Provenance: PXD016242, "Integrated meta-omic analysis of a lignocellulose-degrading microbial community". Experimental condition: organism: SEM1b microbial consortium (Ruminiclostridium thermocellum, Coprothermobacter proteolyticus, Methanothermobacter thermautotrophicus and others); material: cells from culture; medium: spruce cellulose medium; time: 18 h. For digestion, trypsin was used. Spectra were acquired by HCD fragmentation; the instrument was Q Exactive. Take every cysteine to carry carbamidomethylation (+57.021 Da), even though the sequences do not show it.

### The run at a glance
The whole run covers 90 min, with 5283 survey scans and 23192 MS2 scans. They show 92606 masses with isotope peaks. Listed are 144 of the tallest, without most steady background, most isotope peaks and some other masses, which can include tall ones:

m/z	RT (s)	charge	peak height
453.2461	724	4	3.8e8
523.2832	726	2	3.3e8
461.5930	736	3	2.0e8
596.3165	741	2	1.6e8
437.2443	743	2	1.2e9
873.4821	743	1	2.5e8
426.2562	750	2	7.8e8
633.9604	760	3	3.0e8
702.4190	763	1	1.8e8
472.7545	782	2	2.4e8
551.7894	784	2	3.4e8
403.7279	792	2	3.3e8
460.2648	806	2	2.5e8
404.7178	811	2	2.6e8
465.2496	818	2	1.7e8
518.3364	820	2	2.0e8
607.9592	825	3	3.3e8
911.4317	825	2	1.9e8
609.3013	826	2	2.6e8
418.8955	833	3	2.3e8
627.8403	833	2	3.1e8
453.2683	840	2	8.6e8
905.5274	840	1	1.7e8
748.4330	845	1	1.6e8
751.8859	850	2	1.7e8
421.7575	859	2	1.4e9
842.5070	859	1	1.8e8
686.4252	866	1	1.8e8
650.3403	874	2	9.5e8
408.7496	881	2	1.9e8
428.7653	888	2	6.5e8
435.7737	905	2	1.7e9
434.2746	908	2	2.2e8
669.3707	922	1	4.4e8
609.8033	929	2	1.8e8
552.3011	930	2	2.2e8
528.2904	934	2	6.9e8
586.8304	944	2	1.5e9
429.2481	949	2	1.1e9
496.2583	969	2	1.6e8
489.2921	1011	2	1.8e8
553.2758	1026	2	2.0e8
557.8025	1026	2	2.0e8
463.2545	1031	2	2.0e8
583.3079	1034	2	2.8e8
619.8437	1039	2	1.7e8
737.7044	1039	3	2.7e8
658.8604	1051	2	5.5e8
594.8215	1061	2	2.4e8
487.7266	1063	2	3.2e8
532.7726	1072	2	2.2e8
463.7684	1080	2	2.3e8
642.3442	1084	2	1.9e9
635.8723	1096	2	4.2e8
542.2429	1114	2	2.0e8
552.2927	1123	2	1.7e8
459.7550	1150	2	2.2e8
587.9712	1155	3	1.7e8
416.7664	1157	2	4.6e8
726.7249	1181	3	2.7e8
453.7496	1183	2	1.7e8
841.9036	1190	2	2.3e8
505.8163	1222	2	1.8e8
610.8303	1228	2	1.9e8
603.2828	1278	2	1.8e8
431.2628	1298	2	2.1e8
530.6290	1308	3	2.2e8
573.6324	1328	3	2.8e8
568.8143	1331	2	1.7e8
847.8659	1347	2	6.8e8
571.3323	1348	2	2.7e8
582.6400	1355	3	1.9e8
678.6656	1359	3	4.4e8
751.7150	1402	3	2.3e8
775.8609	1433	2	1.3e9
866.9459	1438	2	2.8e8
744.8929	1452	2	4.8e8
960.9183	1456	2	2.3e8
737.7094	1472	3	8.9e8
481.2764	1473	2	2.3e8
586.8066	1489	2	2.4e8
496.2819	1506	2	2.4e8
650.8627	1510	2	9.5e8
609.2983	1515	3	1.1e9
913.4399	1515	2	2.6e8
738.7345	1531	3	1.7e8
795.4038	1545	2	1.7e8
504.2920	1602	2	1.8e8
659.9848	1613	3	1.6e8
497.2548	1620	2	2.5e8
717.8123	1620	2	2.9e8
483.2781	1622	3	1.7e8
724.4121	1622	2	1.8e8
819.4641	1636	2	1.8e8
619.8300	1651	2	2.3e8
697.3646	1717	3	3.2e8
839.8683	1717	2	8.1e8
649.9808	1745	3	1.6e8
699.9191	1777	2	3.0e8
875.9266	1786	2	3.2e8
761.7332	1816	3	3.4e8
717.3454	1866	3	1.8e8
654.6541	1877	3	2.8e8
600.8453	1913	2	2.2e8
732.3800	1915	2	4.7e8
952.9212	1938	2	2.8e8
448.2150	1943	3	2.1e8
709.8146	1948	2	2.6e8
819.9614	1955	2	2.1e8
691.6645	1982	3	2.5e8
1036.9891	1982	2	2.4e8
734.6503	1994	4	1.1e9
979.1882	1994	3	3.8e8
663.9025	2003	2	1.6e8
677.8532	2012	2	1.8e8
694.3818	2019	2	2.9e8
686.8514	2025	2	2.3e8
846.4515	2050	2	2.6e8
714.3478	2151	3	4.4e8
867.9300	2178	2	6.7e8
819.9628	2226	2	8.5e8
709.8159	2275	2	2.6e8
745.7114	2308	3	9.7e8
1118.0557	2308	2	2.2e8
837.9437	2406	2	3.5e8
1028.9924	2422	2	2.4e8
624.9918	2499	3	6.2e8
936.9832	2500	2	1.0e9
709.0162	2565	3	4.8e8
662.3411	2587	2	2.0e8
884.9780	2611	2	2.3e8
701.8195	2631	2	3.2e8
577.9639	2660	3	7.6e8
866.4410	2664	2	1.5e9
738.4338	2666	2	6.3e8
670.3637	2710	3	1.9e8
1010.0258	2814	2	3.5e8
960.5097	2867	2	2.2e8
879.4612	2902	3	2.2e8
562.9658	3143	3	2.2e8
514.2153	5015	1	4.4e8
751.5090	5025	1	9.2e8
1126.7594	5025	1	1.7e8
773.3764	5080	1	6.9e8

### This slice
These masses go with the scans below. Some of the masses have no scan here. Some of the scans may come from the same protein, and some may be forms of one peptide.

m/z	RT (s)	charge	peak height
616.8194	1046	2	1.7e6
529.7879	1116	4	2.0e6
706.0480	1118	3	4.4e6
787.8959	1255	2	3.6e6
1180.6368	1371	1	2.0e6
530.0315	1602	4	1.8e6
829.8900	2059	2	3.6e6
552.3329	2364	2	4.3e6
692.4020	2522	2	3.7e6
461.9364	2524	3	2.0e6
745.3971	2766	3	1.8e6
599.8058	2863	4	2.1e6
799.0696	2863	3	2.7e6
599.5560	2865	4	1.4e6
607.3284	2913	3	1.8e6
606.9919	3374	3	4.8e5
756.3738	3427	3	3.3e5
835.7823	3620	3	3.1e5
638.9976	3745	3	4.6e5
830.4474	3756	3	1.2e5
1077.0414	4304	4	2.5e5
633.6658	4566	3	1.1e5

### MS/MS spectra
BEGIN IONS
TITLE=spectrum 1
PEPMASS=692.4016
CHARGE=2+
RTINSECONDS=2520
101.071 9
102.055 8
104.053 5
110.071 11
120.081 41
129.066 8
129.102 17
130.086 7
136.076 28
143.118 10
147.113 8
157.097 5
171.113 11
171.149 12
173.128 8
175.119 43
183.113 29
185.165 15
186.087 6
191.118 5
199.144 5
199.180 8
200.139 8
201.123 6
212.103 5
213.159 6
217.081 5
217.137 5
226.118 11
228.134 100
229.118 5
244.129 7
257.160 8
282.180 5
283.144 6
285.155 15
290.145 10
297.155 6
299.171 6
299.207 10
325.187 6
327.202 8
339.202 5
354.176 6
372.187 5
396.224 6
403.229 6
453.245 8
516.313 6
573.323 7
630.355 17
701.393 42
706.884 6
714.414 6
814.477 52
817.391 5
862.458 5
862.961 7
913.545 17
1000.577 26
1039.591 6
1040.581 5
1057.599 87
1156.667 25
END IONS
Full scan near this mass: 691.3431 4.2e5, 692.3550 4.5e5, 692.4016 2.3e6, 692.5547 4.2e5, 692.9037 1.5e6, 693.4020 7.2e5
Proposed sequence: GAVVGSVLANLLDR
How sure: very strong, 99%
Protein: Arginine--tRNA ligase (argS, B5Y8A2, Coprothermobacter proteolyticus)
Identified fragments:
- a(2), 101.071
- b(2), 129.066
- internal VG-CO, 129.102
- internal AV-CO, 143.118
- internal VG, 157.097
- internal AV, 171.113
- internal VV-CO, 171.149
- y(1), 175.119
- internal VL-CO, 185.165
- internal AN, 186.087
- internal VV, 199.144
- a(3), 200.139
- internal LD-CO, 201.123
- internal VL, 213.159
- internal VGS-H2O, 226.118
- b(3), 228.134
- internal LD, 229.118
- internal VGS, 244.129
- y(2), 290.145
- internal LAN, 299.171
- a(4), 299.207
- b(4), 327.202
- y(3), 403.229
- b(6)-H2O, 453.245
- y(4), 516.313
- y(5), 630.355
- y(6), 701.393
- y(7), 814.477
- y(8), 913.545
- y(9), 1000.577
- y(10)-H2O, 1039.591
- y(10)-NH3, 1040.581
- y(10), 1057.599
- y(11), 1156.667

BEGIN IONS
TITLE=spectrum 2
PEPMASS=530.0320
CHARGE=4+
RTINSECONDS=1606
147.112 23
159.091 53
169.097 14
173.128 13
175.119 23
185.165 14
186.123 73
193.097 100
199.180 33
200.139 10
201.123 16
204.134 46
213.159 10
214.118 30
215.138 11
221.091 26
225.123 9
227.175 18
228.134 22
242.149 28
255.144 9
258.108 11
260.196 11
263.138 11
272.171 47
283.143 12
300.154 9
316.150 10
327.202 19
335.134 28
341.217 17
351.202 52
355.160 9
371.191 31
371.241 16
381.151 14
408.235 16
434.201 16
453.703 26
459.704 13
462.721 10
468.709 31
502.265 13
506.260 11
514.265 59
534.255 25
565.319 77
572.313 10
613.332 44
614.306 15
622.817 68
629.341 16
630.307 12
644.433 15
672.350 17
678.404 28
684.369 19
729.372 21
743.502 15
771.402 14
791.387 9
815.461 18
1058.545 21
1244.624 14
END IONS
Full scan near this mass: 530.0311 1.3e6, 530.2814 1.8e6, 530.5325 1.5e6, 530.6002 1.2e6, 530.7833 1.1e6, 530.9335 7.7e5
Proposed sequence: GYNVLINVWGADHIGHVPR
How sure: very strong, 99%
Protein: Arginine--tRNA ligase (argS, B5Y8A2, Coprothermobacter proteolyticus)
Identified fragments:
- Imm-W, 159.091
- y(1), 175.119
- internal VL-CO, 185.165
- y(3)++, 186.123
- a(2), 193.097
- internal LI-CO, 199.180
- internal IN-CO, 200.139
- internal VL, 213.159
- internal NV, 214.118
- b(2), 221.091
- internal LI, 227.175
- internal IN, 228.134
- y(2)-NH3, 255.144
- y(2), 272.171
- internal NVL, 327.202
- b(3), 335.134
- internal LIN, 341.217
- y(3), 371.241
- internal GADH, 381.151
- y(7)++, 408.235
- b(4), 434.201
- y(5), 565.319
- y(11)-NH3++, 614.306
- y(11)++, 622.817
- y(12)++, 672.350
- y(6), 678.404
- y(13)++, 729.372
- y(7), 815.461
- y(10), 1058.545
- y(11), 1244.624
Looks chimeric with: IQEYLGDSAVYFGK [z=3] - y(1) 147.112, y(2) 204.134, b(2) 242.149, y(3) 351.202, b(3) 371.191, y(4) 514.265, b(4) 534.255, y(5) 613.332, y(6) 684.369, y(7) 771.402

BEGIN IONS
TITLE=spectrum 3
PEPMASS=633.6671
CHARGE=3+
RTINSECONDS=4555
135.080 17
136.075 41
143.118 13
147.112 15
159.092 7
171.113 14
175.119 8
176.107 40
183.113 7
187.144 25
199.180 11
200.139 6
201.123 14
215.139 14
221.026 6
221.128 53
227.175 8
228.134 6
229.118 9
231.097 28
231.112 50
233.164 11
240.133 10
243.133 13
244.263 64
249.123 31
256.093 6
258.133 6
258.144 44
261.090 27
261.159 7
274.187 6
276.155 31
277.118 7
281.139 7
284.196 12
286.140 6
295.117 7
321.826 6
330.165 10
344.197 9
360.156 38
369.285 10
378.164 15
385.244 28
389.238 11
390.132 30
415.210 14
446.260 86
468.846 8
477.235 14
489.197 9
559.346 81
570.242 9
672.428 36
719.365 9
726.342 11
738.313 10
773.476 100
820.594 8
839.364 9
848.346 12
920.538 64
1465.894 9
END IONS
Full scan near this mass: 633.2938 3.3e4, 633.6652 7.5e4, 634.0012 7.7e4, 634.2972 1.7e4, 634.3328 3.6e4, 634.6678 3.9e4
Proposed sequence: FTEVMEELFTLLGIEK
How sure: very strong, 99%
Protein: Arginine--tRNA ligase (argS, B5Y8A2, Coprothermobacter proteolyticus)
Identified fragments:
- internal LG-CO, 143.118
- y(1), 147.112
- internal LG, 171.113
- internal TL-CO, 187.144
- internal LL-CO, 199.180
- internal EV-CO, 201.123
- internal TL, 215.139
- a(2), 221.128
- internal LL, 227.175
- internal EV, 229.118
- internal TE, 231.097
- b(2)-H2O, 231.112
- internal LF-CO, 233.164
- internal EL, 243.133
- b(2), 249.123
- y(2)-H2O, 258.144
- internal ME, 261.090
- internal LF, 261.159
- y(2), 276.155
- internal LLG, 284.196
- internal TEV, 330.165
- b(3)-H2O, 360.156
- b(3), 378.164
- internal TLLG, 385.244
- y(3), 389.238
- internal MEE, 390.132
- y(4), 446.260
- b(4), 477.235
- internal EVME, 489.197
- y(5), 559.346
- y(6), 672.428
- y(7), 773.476
- b(7)-H2O, 848.346
- y(8), 920.538

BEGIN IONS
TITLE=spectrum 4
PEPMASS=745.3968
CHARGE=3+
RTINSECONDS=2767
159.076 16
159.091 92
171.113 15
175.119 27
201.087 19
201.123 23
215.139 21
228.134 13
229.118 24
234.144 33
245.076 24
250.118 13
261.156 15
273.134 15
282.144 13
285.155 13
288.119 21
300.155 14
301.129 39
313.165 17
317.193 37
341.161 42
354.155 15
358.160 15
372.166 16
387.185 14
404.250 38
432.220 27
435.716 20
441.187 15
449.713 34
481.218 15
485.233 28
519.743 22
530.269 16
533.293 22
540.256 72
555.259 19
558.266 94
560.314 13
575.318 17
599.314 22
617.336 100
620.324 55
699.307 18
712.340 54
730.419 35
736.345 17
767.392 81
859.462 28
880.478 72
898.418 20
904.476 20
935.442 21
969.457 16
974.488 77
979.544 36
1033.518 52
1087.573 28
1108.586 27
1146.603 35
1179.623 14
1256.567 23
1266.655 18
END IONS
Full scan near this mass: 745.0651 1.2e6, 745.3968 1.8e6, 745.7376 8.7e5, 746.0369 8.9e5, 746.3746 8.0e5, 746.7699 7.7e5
Proposed sequence: KGEFLTLDELIDEIGKDAAR as its M+1 isotope
How sure: very strong, 99%
Protein: Arginine--tRNA ligase (argS, B5Y8A2, Coprothermobacter proteolyticus)
Identified fragments:
- y(1), 175.119
- internal EIG-H2O, 282.144
- internal EIG, 300.155
- y(3), 317.193
- internal LDE, 358.160
- y(4), 432.220
- y(5), 560.314
- b(5), 575.318
- y(6), 617.336
- y(7), 730.419
- y(8), 859.462
- b(8), 904.476
- y(9), 974.488
- b(9), 1033.518
- y(10), 1087.573
- b(10), 1146.603

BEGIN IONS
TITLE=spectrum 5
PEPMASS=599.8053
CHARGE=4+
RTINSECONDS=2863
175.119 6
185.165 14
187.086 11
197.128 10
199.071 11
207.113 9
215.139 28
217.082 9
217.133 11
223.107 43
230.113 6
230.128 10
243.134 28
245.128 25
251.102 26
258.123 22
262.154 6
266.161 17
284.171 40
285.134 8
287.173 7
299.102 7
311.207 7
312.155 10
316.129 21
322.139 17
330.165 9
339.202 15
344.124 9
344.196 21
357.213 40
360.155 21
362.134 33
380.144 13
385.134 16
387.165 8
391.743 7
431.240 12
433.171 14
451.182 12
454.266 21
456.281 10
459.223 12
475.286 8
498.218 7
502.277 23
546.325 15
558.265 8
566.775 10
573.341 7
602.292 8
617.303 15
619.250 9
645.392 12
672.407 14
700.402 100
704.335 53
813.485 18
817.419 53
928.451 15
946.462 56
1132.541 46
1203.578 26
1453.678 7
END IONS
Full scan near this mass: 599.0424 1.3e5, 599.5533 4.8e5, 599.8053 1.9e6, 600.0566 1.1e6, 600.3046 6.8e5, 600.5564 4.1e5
Proposed sequence: KLDPFVIESYAWELSDAFHK as its M+1 isotope
How sure: very strong, 99%
Protein: Arginine--tRNA ligase (argS, B5Y8A2, Coprothermobacter proteolyticus)
Identified fragments:
- internal ES-H2O, 199.071
- internal IE-CO, 215.139
- internal ES, 217.082
- internal PF-CO, 217.133
- internal SY-CO, 223.107
- internal AW-CO, 230.128
- internal IE, 243.134
- internal PF, 245.128
- internal SY, 251.102
- internal AW, 258.123
- y(2)-H2O, 266.161
- y(2), 284.171
- internal FH, 285.134
- internal IES-H2O, 312.155
- internal WE, 316.129
- internal SYA, 322.139
- internal IES, 330.165
- b(3)-H2O, 339.202
- internal PFV, 344.196
- b(3), 357.213
- internal DPF, 360.155
- internal ESY-H2O, 362.134
- internal ESY, 380.144
- internal AWE, 387.165
- y(3), 431.240
- internal ESYA, 451.182
- b(4), 454.266
- internal DPFV, 459.223
- y(4), 502.277
- y(9)-NH3++, 558.265
- y(9)++, 566.775
- y(10)++, 602.292
- y(5), 617.303
- a(6), 672.407
- b(6), 700.402
- y(6), 704.335
- b(7), 813.485
- y(7), 817.419
- y(8)-H2O, 928.451
- y(8), 946.462
- y(9), 1132.541
- y(10), 1203.578
- y(12), 1453.678

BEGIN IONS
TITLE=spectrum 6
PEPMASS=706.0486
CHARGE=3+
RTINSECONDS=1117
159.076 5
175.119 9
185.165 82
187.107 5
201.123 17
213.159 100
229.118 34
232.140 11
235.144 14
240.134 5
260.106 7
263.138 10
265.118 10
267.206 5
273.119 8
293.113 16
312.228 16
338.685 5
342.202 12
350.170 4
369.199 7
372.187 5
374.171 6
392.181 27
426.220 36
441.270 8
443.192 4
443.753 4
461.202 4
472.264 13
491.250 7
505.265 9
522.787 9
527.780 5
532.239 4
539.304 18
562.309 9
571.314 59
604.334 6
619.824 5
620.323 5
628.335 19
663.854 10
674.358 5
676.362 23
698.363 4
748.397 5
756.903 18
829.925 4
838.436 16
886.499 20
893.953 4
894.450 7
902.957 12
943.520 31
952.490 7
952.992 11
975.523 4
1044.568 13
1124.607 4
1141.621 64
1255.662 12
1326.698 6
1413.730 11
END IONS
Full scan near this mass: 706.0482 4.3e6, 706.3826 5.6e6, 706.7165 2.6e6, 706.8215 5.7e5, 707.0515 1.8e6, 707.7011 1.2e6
Proposed sequence: VLVEYVSANPTGPIHIGHGR
How sure: very strong, 99%
Protein: Arginine--tRNA ligase (argS, B5Y8A2, Coprothermobacter proteolyticus)
Identified fragments:
- internal SA, 159.076
- y(1), 175.119
- a(2), 185.165
- internal VS, 187.107
- internal VE-CO, 201.123
- b(2), 213.159
- internal VE, 229.118
- y(2), 232.140
- internal YV-CO, 235.144
- internal YV, 263.138
- internal EY-CO, 265.118
- internal SAN, 273.119
- internal EY, 293.113
- b(3), 312.228
- y(6)++, 338.685
- internal LVE, 342.202
- internal YVS, 350.170
- y(3), 369.199
- internal VSAN, 372.187
- internal VEY-H2O, 374.171
- internal VEY, 392.181
- y(4), 426.220
- b(4), 441.270
- y(8)++, 443.753
- y(9)++, 472.264
- internal VEYV, 491.250
- internal LVEY, 505.265
- y(10)++, 522.787
- y(5), 539.304
- y(11)-H2O++, 562.309
- y(11)++, 571.314
- b(5), 604.334
- y(12)-NH3++, 619.824
- y(12)-NH3++ iso1, 620.323
- y(12)++, 628.335
- y(13)++, 663.854
- y(6), 676.362
- y(14)-H2O++, 698.363
- y(15)-NH3++, 748.397
- y(15)++, 756.903
- y(16)-NH3++, 829.925
- y(16)++, 838.436
- y(8), 886.499
- y(17)-H2O++, 893.953
- y(17)-NH3++, 894.450
- y(17)++, 902.957
- y(9), 943.520
- y(18)++, 952.490
- y(18)++ iso1, 952.992
- y(10), 1044.568
- y(11), 1141.621
- y(12), 1255.662
- y(13), 1326.698
- y(14), 1413.730

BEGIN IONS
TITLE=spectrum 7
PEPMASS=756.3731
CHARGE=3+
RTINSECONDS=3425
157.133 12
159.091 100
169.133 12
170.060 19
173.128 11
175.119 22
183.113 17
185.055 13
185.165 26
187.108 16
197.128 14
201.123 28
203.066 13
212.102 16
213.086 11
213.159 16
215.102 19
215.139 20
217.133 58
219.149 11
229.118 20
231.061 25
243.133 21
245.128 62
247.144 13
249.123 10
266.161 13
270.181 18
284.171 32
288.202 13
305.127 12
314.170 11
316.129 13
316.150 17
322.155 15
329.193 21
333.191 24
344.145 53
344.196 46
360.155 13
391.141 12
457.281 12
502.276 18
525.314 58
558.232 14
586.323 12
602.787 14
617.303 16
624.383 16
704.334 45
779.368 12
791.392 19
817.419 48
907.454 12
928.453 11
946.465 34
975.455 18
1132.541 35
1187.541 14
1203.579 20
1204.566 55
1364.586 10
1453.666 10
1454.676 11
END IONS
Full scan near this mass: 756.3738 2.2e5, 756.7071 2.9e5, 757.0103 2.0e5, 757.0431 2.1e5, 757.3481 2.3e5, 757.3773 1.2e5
Proposed sequence: LDPFVIESYAWELSDAFHK
How sure: very strong, 99%
Protein: Arginine--tRNA ligase (argS, B5Y8A2, Coprothermobacter proteolyticus)
Identified fragments:
- Imm-W, 159.091
- a(2), 201.123
- b(2), 229.118
- y(2)-H2O, 266.161
- y(2), 284.171
- internal LSD, 316.150
- internal PFV, 344.196
- internal DPF, 360.155
- internal PFVI, 457.281
- y(4), 502.276
- internal PFVIE, 586.323
- y(5), 617.303
- y(6), 704.334
- y(7), 817.419
- y(8)-H2O, 928.453
- y(8), 946.465
- y(9), 1132.541
- y(10), 1203.579
- y(12), 1453.666
- y(12) iso1, 1454.676

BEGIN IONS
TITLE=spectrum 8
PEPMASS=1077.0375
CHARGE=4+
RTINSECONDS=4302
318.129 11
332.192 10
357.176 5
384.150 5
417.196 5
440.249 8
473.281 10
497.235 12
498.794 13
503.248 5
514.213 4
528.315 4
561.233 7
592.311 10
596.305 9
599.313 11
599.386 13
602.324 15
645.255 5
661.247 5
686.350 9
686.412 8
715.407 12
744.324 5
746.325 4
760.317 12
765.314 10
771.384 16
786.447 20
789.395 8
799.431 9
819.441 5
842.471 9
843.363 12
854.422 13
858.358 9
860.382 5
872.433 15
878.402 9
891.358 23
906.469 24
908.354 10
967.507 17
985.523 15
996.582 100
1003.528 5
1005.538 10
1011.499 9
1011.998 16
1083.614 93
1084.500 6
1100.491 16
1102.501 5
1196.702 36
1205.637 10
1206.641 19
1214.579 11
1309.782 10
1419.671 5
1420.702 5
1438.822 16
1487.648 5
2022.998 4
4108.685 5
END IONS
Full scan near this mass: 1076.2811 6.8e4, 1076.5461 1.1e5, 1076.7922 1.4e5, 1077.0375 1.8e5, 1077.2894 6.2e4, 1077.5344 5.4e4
Proposed sequence: SDFTQWIIENTEPGSTFLTLPTIQYNDNAVSNILM[Oxidation]AGGK as its M+3 isotope
How sure: weak, 50%
Protein: Chlor_Arch_YYY domain-containing protein (Cthe_1431, A3DFD3, Acetivibrio thermocellus), if the peptide is right
Identified fragments:
- y(4), 332.192
- y(6)-CH4SO, 528.315
- b(5)-H2O, 561.233
- y(6), 592.311
- b(6), 765.314
- y(8), 819.441
- y(9)-CH4SO, 842.471
- b(7), 878.402
- y(9), 906.469
- y(10), 1005.538
- y(19)++, 1011.499
- y(19)++ iso1, 1011.998

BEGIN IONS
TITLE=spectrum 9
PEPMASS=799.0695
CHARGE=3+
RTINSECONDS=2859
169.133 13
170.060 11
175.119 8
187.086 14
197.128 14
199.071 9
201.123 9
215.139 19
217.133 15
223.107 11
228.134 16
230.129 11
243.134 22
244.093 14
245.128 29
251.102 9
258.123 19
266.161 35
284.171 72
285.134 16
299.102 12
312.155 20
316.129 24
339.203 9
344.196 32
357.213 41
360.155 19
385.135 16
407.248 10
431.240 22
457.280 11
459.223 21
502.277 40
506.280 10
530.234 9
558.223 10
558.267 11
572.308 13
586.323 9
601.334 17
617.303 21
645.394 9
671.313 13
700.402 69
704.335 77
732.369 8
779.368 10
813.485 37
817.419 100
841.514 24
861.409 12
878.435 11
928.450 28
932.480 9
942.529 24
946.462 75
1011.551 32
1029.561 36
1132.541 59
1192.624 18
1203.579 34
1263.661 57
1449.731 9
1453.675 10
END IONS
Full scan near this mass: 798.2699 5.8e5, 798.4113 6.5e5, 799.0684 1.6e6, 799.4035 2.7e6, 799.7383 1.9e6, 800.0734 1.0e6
Against scan 7, this peptide measures about 128.09 Da heavier. Shared peaks include that scan's y(4), y(5), y(6), y(7), y(8), y(9), y(10) and y(12). Moved by the same mass: scan 7's b(2) to 357.213 (b(3) here).
Proposed sequence: KLDPFVIESYAWELSDAFHK
How sure: very strong, 99%
Protein: Arginine--tRNA ligase (argS, B5Y8A2, Coprothermobacter proteolyticus)
Identified fragments:
- internal LS, 201.123
- internal IE-CO, 215.139
- internal PF-CO, 217.133
- internal SY-CO, 223.107
- internal AW-CO, 230.129
- internal IE, 243.134
- internal PF, 245.128
- internal SY, 251.102
- internal AW, 258.123
- y(2)-H2O, 266.161
- y(2), 284.171
- internal FH, 285.134
- internal WE, 316.129
- b(3)-H2O, 339.203
- internal PFV, 344.196
- b(3), 357.213
- internal DPF, 360.155
- b(7)++, 407.248
- y(3), 431.240
- internal PFVI, 457.280
- internal DPFV, 459.223
- y(4), 502.277
- b(9)-H2O++, 506.280
- y(9)-NH3++, 558.267
- internal PFVIE, 586.323
- b(5), 601.334
- y(5), 617.303
- b(6), 700.402
- y(6), 704.335
- b(7), 813.485
- y(7), 817.419
- y(8)-H2O, 928.450
- b(8), 942.529
- y(8), 946.462
- b(9)-H2O, 1011.551
- b(9), 1029.561
- y(9), 1132.541
- b(10), 1192.624
- y(10), 1203.579
- b(11), 1263.661
- b(12), 1449.731
- y(12), 1453.675

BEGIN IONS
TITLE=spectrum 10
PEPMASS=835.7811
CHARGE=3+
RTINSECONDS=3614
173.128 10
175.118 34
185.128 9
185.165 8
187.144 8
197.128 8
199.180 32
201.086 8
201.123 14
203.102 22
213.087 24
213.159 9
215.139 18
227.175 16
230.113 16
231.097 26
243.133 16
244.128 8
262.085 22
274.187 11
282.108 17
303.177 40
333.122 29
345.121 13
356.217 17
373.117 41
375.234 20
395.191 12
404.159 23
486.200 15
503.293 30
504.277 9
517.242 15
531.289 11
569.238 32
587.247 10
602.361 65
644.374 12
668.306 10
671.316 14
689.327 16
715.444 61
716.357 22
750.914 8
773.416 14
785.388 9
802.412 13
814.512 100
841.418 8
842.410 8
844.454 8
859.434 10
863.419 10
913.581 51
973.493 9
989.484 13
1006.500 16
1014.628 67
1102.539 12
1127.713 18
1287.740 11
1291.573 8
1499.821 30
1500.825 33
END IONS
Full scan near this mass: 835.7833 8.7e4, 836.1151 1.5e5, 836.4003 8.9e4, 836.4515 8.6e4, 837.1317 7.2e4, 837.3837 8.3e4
Proposed sequence: M[Oxidation]NAALTALGFPDCLTVVLVQTVR
How sure: very strong, 99%
Protein: Arginine--tRNA ligase (argS, B5Y8A2, Coprothermobacter proteolyticus)
Identified fragments:
- internal TV-CO, 173.128
- y(1), 175.118
- internal AL, 185.128
- internal VL-CO, 185.165
- internal LT-CO, 187.144
- internal LT-H2O, 197.128
- internal TV, 201.123
- internal PD, 213.087
- internal VL, 213.159
- internal LT, 215.139
- internal QT, 230.113
- b(2), 262.085
- y(2), 274.187
- b(3), 333.122
- internal PDC, 373.117
- y(3), 375.234
- b(4), 404.159
- internal PDCL, 486.200
- y(4), 503.293
- b(5), 517.242
- internal PDCLT, 587.247
- y(5), 602.361
- y(11)++, 644.374
- b(7)-H2O, 671.316
- b(7), 689.327
- y(6), 715.444
- b(8)-NH3, 785.388
- b(8), 802.412
- y(7), 814.512
- b(9)-H2O, 841.418
- b(9)-NH3, 842.410
- b(9), 859.434
- y(8), 913.581
- b(10), 1006.500
- y(9), 1014.628
- y(10), 1127.713
- y(11), 1287.740
- y(13), 1499.821
- y(13) iso1, 1500.825
Looks chimeric with: TEFSEWFHNILEEAEIIDQR [z=3] - b(2) 231.097, y(2) 303.177, y(4) 531.289, y(6) 773.416, y(7) 844.454, y(8) 973.493, y(9) 1102.539, b(10) 1291.573

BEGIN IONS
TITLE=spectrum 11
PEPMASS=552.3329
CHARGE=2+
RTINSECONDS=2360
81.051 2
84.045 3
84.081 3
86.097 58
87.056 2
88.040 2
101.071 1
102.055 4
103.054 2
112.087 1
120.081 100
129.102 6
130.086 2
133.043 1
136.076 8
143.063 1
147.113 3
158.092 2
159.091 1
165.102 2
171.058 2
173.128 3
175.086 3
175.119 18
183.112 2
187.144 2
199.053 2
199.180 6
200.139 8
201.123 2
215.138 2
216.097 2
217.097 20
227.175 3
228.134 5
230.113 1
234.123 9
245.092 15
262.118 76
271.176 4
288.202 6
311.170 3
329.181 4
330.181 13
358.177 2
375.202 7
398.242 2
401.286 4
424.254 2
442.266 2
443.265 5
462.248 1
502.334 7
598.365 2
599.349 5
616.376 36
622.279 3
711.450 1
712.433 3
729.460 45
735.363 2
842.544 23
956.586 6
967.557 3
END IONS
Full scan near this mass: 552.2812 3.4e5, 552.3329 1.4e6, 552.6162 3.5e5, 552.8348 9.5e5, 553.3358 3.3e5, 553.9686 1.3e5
Proposed sequence: FNILNTILR
How sure: very strong, 99%
Protein: Chlor_Arch_YYY domain-containing protein (Cthe_1431, A3DFD3, Acetivibrio thermocellus)
Identified fragments:
- Imm-L/I, 86.097
- Imm-N, 87.056
- Imm-R-NH3, 112.087
- Imm-F, 120.081
- y(1)-NH3, 158.092
- y(1), 175.119
- internal TI-CO, 187.144
- internal IL-CO, 199.180
- internal NI-CO, 200.139
- internal TI, 215.138
- internal NT, 216.097
- internal IL, 227.175
- internal NI, 228.134
- a(2), 234.123
- b(2)-NH3, 245.092
- b(2), 262.118
- y(2)-NH3, 271.176
- y(2), 288.202
- internal LNT-H2O, 311.170
- internal LNT, 329.181
- b(3)-NH3, 358.177
- b(3), 375.202
- y(3), 401.286
- internal ILNT, 442.266
- y(4), 502.334
- y(5)-H2O, 598.365
- y(5)-NH3, 599.349
- y(5), 616.376
- y(6)-H2O, 711.450
- y(6)-NH3, 712.433
- y(6), 729.460
- y(7), 842.544
- y(8), 956.586

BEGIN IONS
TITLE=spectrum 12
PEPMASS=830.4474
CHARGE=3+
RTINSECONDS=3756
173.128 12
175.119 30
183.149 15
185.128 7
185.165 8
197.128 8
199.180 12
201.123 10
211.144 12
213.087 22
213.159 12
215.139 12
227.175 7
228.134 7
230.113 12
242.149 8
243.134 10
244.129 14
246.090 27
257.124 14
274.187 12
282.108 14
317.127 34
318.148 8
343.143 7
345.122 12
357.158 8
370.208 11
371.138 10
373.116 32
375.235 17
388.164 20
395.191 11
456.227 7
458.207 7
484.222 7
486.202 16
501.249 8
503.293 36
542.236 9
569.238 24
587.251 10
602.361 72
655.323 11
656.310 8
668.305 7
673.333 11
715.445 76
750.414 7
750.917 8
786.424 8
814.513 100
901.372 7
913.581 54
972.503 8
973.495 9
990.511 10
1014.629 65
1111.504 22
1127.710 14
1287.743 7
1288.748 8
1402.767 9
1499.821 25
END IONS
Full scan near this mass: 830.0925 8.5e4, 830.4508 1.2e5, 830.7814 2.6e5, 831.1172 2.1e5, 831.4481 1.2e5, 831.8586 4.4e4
Against scan 10, the neutral mass is about 16.00 Da lighter. Shared peaks include that scan's y(5), y(6), y(7), y(8), y(9), y(10), y(11) and y(13). Shifted by that mass: that scan's b(2) to 246.090, b(3) to 317.127, b(4) to 388.164, b(5) to 501.249, b(7) to 673.333.
Proposed sequence: MNAALTALGFPDCLTVVLVQTVR
How sure: very strong, 99%
Protein: Arginine--tRNA ligase (argS, B5Y8A2, Coprothermobacter proteolyticus)
Identified fragments:
- internal TV-CO, 173.128
- y(1), 175.119
- internal AL, 185.128
- internal VL-CO, 185.165
- internal LT-H2O, 197.128
- internal TV, 201.123
- internal PD, 213.087
- internal VL, 213.159
- internal LT, 215.139
- internal VQ, 228.134
- internal QT, 230.113
- internal ALG, 242.149
- b(2), 246.090
- internal NAA, 257.124
- y(2), 274.187
- b(3), 317.127
- internal NAAL, 370.208
- b(4)-NH3, 371.138
- internal PDC, 373.116
- y(3), 375.235
- b(4), 388.164
- b(5)-NH3, 484.222
- internal PDCL, 486.202
- b(5), 501.249
- y(4), 503.293
- internal PDCLT, 587.251
- y(5), 602.361
- b(7)-H2O, 655.323
- b(7)-NH3, 656.310
- b(7), 673.333
- y(6), 715.445
- y(13)++, 750.414
- y(13)++ iso1, 750.917
- b(8), 786.424
- y(7), 814.513
- y(8), 913.581
- b(10)-H2O, 972.503
- b(10), 990.511
- y(9), 1014.629
- y(10), 1127.710
- y(11), 1287.743
- y(11) iso1, 1288.748
- y(12), 1402.767
- y(13), 1499.821

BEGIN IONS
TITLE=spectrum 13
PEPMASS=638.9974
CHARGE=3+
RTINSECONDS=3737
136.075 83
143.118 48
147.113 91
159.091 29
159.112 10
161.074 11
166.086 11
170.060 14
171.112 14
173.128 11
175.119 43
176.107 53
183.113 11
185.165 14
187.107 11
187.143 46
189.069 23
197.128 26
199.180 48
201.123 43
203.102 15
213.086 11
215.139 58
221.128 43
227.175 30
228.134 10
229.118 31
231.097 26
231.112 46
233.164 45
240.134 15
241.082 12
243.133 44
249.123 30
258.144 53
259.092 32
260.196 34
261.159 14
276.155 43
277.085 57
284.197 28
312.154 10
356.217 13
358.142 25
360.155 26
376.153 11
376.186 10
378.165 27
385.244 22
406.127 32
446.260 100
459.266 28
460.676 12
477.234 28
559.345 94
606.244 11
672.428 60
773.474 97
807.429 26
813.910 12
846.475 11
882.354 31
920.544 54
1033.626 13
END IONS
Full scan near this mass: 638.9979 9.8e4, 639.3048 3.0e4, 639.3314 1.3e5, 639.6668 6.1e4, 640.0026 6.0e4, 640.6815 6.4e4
Against scan 3, the neutral mass is about 15.99 Da heavier. Recurring here: scan 3's b(4), y(1), y(2), y(4), y(5), y(6), y(7) and y(8).
Proposed sequence: FTEVM[Oxidation]EELFTLLGIEK
How sure: very strong, 99%
Protein: Arginine--tRNA ligase (argS, B5Y8A2, Coprothermobacter proteolyticus)
Identified fragments:
- internal LG-CO, 143.118
- y(1), 147.113
- internal LG, 171.112
- internal TL-CO, 187.143
- internal TL-H2O, 197.128
- internal LL-CO, 199.180
- internal EV-CO, 201.123
- internal TE-CO, 203.102
- internal TE-H2O, 213.086
- internal TL, 215.139
- a(2), 221.128
- internal LL, 227.175
- internal EV, 229.118
- internal TE, 231.097
- b(2)-H2O, 231.112
- internal LF-CO, 233.164
- internal EE-H2O, 241.082
- internal EL, 243.133
- b(2), 249.123
- y(2)-H2O, 258.144
- internal EE, 259.092
- internal LF, 261.159
- y(2), 276.155
- internal M[Oxidation]E, 277.085
- internal LLG, 284.197
- internal EVM[Oxidation]-H2O, 358.142
- b(3)-H2O, 360.155
- internal EVM[Oxidation], 376.153
- b(3), 378.165
- internal TLLG, 385.244
- internal M[Oxidation]EE, 406.127
- y(4), 446.260
- b(4), 477.234
- y(5), 559.345
- y(6), 672.428
- y(7), 773.474
- b(7), 882.354
- y(8), 920.544
- y(9), 1033.626

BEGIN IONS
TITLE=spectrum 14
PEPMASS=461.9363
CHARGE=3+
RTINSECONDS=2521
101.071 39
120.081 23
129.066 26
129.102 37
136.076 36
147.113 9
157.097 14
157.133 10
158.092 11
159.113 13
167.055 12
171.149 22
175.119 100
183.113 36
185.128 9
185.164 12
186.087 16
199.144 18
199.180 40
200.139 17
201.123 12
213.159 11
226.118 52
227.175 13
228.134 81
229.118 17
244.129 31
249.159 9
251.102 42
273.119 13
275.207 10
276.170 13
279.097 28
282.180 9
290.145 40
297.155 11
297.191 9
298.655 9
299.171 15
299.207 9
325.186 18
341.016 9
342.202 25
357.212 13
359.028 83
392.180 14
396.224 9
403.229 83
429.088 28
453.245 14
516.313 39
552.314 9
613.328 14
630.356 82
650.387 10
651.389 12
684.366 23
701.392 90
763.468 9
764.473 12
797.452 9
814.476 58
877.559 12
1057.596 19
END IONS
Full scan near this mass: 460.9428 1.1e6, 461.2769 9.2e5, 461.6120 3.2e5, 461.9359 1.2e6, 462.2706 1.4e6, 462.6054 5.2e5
The same neutral mass as scan 1, at another charge and at about the same time. Recurring here: that scan's y(1), y(2), y(3), y(4), y(5), y(6), y(7) and y(10).
Proposed sequence: GAVVGSVLANLLDR
How sure: very strong, 99%
Protein: Arginine--tRNA ligase (argS, B5Y8A2, Coprothermobacter proteolyticus)
Identified fragments:
- a(2), 101.071
- b(2), 129.066
- internal VG-CO, 129.102
- internal VG, 157.097
- internal LA-CO, 157.133
- y(1)-NH3, 158.092
- internal VV-CO, 171.149
- y(1), 175.119
- internal LA, 185.128
- internal VL-CO, 185.164
- internal AN, 186.087
- internal VV, 199.144
- internal LL-CO, 199.180
- a(3), 200.139
- internal LD-CO, 201.123
- internal VL, 213.159
- internal VGS-H2O, 226.118
- internal LL, 227.175
- b(3), 228.134
- internal LD, 229.118
- internal VGS, 244.129
- y(2)-NH3, 273.119
- y(2), 290.145
- internal LAN, 299.171
- internal LLD, 342.202
- internal GSVL, 357.212
- y(3), 403.229
- b(6)-H2O, 453.245
- y(4), 516.313
- b(7)-H2O, 552.314
- y(5)-NH3, 613.328
- y(5), 630.356
- y(6)-NH3, 684.366
- y(6), 701.392
- y(7)-NH3, 797.452
- y(7), 814.476
- y(10), 1057.596

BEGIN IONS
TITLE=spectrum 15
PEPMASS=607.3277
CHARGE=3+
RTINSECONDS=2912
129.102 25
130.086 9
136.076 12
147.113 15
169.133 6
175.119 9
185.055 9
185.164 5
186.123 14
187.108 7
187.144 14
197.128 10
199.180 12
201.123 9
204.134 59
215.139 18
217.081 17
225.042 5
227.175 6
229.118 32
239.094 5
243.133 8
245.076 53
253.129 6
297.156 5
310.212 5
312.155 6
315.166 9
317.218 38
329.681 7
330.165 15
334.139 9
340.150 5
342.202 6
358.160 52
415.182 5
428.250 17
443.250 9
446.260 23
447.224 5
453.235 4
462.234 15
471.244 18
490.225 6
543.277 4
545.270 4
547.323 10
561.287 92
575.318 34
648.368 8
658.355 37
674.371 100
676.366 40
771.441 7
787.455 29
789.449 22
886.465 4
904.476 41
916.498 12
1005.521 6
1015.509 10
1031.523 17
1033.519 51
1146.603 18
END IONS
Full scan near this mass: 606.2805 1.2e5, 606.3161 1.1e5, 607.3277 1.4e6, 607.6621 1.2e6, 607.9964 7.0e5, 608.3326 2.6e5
Proposed sequence: KGEFLTLDELIDEIGK
How sure: very strong, 99%
Protein: Arginine--tRNA ligase (argS, B5Y8A2, Coprothermobacter proteolyticus)
Identified fragments:
- y(1)-H2O, 129.102
- y(1)-NH3, 130.086
- y(1), 147.113
- b(2), 186.123
- y(2)-NH3, 187.108
- internal LT-CO, 187.144
- internal LT-H2O, 197.128
- internal LI-CO, 199.180
- internal LD-CO, 201.123
- y(2), 204.134
- internal LT, 215.139
- internal DE-CO, 217.081
- internal LI, 227.175
- internal LD, 229.118
- internal EL, 243.133
- internal DE, 245.076
- b(3)-H2O, 297.156
- internal TLD-H2O, 312.155
- b(3), 315.166
- y(3), 317.218
- b(6)-H2O++, 329.681
- internal TLD, 330.165
- internal GEF, 334.139
- internal LDE-H2O, 340.150
- internal LID, 342.202
- internal LDE, 358.160
- internal DEIG, 415.182
- y(4)-H2O, 428.250
- internal LTLD, 443.250
- y(4), 446.260
- internal GEFL, 447.224
- b(4), 462.234
- internal LDEL, 471.244
- y(5)-H2O, 543.277
- a(5), 547.323
- y(5), 561.287
- b(5), 575.318
- a(6), 648.368
- b(6)-H2O, 658.355
- y(6), 674.371
- b(6), 676.366
- b(7)-H2O, 771.441
- y(7), 787.455
- b(7), 789.449
- b(8)-H2O, 886.465
- b(8), 904.476
- y(8), 916.498
- a(9), 1005.521
- b(9)-H2O, 1015.509
- y(9), 1031.523
- b(9), 1033.519
- b(10), 1146.603

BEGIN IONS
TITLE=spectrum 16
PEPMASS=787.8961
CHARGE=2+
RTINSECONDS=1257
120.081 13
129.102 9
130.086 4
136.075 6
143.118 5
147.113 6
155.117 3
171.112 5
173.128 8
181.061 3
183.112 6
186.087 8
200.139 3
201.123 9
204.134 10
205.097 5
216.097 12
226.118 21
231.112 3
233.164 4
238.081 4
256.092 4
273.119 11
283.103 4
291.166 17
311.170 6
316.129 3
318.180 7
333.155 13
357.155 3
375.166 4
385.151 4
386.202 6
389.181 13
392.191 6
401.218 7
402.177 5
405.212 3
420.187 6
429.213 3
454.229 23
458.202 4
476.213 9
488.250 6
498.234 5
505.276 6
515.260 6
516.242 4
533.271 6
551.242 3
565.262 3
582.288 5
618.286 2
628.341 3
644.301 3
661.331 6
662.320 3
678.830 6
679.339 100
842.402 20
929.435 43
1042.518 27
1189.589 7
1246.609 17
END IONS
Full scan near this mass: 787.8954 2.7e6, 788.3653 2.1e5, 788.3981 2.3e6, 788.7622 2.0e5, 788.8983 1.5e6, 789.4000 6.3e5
Proposed sequence: LSQGFISYPQYSGK
How sure: very strong, 99%
Protein: Arginine--tRNA ligase (argS, B5Y8A2, Coprothermobacter proteolyticus)
Identified fragments:
- Imm-F, 120.081
- y(1)-H2O, 129.102
- y(1)-NH3, 130.086
- Imm-Y, 136.075
- y(1), 147.113
- a(2), 173.128
- b(2)-H2O, 183.112
- internal QG, 186.087
- b(2), 201.123
- y(2), 204.134
- internal GF, 205.097
- internal SQ, 216.097
- internal PQ, 226.118
- internal SQG, 273.119
- y(3), 291.166
- b(3)-H2O, 311.170
- internal GFI, 318.180
- internal QGF, 333.155
- b(4), 386.202
- internal YPQ, 389.181
- internal GFIS, 405.212
- internal SQGF, 420.187
- y(4), 454.229
- internal SYPQ, 476.213
- a(5), 505.276
- b(5)-H2O, 515.260
- b(5)-NH3, 516.242
- b(5), 533.271
- y(5)-NH3, 565.262
- y(5), 582.288
- b(6)-H2O, 628.341
- y(6)-H2O, 661.331
- y(12)-H2O++, 678.830
- y(6), 679.339
- y(7), 842.402
- y(8), 929.435
- y(9), 1042.518
- y(10), 1189.589
- y(11), 1246.609

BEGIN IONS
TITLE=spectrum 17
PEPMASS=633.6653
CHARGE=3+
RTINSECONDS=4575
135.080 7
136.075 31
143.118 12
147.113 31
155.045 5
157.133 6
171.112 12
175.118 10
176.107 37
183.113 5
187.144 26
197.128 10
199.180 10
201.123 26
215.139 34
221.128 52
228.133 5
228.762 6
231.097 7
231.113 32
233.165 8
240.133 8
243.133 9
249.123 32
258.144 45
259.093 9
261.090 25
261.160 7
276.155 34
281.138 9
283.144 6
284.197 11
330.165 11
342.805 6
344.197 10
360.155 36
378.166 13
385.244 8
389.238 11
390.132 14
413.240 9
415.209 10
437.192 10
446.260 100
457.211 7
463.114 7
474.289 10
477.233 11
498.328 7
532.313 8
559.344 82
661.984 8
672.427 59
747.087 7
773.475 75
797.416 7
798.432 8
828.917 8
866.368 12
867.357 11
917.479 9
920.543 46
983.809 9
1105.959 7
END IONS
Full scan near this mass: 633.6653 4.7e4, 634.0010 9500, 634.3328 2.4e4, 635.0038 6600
The same precursor as scan 3 and at about the same time. The peaks in common include scan 3's y(1), y(2), y(3), y(4), y(5), y(6), y(7) and y(8).
Proposed sequence: FTEVMEELFTLLGIEK
How sure: very strong, 99%
Protein: Arginine--tRNA ligase (argS, B5Y8A2, Coprothermobacter proteolyticus)
Identified fragments:
- internal LG-CO, 143.118
- y(1), 147.113
- internal LG, 171.112
- internal TL-CO, 187.144
- internal TL-H2O, 197.128
- internal TL, 215.139
- a(2), 221.128
- internal TE, 231.097
- b(2)-H2O, 231.113
- internal LF-CO, 233.165
- internal EL, 243.133
- b(2), 249.123
- y(2)-H2O, 258.144
- internal EE, 259.093
- internal ME, 261.090
- internal LF, 261.160
- y(2), 276.155
- internal LLG, 284.197
- internal TEV, 330.165
- b(3)-H2O, 360.155
- b(3), 378.166
- internal TLLG, 385.244
- y(3), 389.238
- internal MEE, 390.132
- internal LGIE, 413.240
- y(4), 446.260
- b(4), 477.233
- y(5), 559.344
- y(6), 672.427
- y(7), 773.475
- y(8), 920.543

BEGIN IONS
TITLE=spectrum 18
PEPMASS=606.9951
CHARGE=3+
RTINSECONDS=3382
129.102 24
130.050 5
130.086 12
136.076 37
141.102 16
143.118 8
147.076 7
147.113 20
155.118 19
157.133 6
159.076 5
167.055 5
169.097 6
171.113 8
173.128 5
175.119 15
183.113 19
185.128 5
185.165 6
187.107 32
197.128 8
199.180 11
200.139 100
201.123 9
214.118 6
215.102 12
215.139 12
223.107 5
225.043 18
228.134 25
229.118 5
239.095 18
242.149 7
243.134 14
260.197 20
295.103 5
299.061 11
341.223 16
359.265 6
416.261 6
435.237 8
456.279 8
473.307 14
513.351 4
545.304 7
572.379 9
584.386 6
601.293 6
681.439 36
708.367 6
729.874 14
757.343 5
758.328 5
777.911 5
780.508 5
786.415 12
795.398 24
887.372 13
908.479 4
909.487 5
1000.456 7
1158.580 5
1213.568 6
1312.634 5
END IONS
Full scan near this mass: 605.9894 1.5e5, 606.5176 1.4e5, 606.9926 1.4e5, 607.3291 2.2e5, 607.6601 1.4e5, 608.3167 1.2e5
Proposed sequence: no reliable match

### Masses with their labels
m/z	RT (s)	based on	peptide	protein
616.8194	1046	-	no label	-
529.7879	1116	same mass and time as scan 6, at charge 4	VLVEYVSANPTGPIHIGHGR	argS
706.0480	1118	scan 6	VLVEYVSANPTGPIHIGHGR	argS
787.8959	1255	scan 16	LSQGFISYPQYSGK	argS
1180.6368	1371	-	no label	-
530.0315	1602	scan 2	GYNVLINVWGADHIGHVPR	argS
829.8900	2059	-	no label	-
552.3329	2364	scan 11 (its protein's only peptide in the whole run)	FNILNTILR	Chlor_Arch_YYY domain-containing protein (A3DFD3) (rests on one peptide)
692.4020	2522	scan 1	GAVVGSVLANLLDR	argS
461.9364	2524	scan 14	GAVVGSVLANLLDR	argS
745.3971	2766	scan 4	KGEFLTLDELIDEIGKDAAR as its M+1 isotope	argS
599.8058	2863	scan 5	KLDPFVIESYAWELSDAFHK as its M+1 isotope	argS
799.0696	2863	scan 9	KLDPFVIESYAWELSDAFHK	argS
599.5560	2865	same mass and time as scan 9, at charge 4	KLDPFVIESYAWELSDAFHK	argS
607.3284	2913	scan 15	KGEFLTLDELIDEIGK	argS
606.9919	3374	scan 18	no label	-
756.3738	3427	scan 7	LDPFVIESYAWELSDAFHK	argS
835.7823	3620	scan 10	M[Oxidation]NAALTALGFPDCLTVVLVQTVR	argS
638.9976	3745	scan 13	FTEVM[Oxidation]EELFTLLGIEK	argS
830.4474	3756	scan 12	MNAALTALGFPDCLTVVLVQTVR	argS
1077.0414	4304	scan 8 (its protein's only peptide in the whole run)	SDFTQWIIENTEPGSTFLTLPTIQYNDNAVSNILM[Oxidation]AGGK as its M+3 isotope (uncertain)	Chlor_Arch_YYY domain-containing protein (A3DFD3), if the peptide is right (rests on one peptide)
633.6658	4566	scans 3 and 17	FTEVMEELFTLLGIEK	argS

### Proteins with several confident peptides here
- Scans 1, 2, 3, 4, 5, 6, 7, 9, 10, 12, 13, 14, 15, 16 and 17: 10 peptides of Arginine--tRNA ligase (argS, B5Y8A2, Coprothermobacter proteolyticus). These scans cover residues 93-140, 311-352, 366-385, 465-484 and 507-522 of its 526 residues.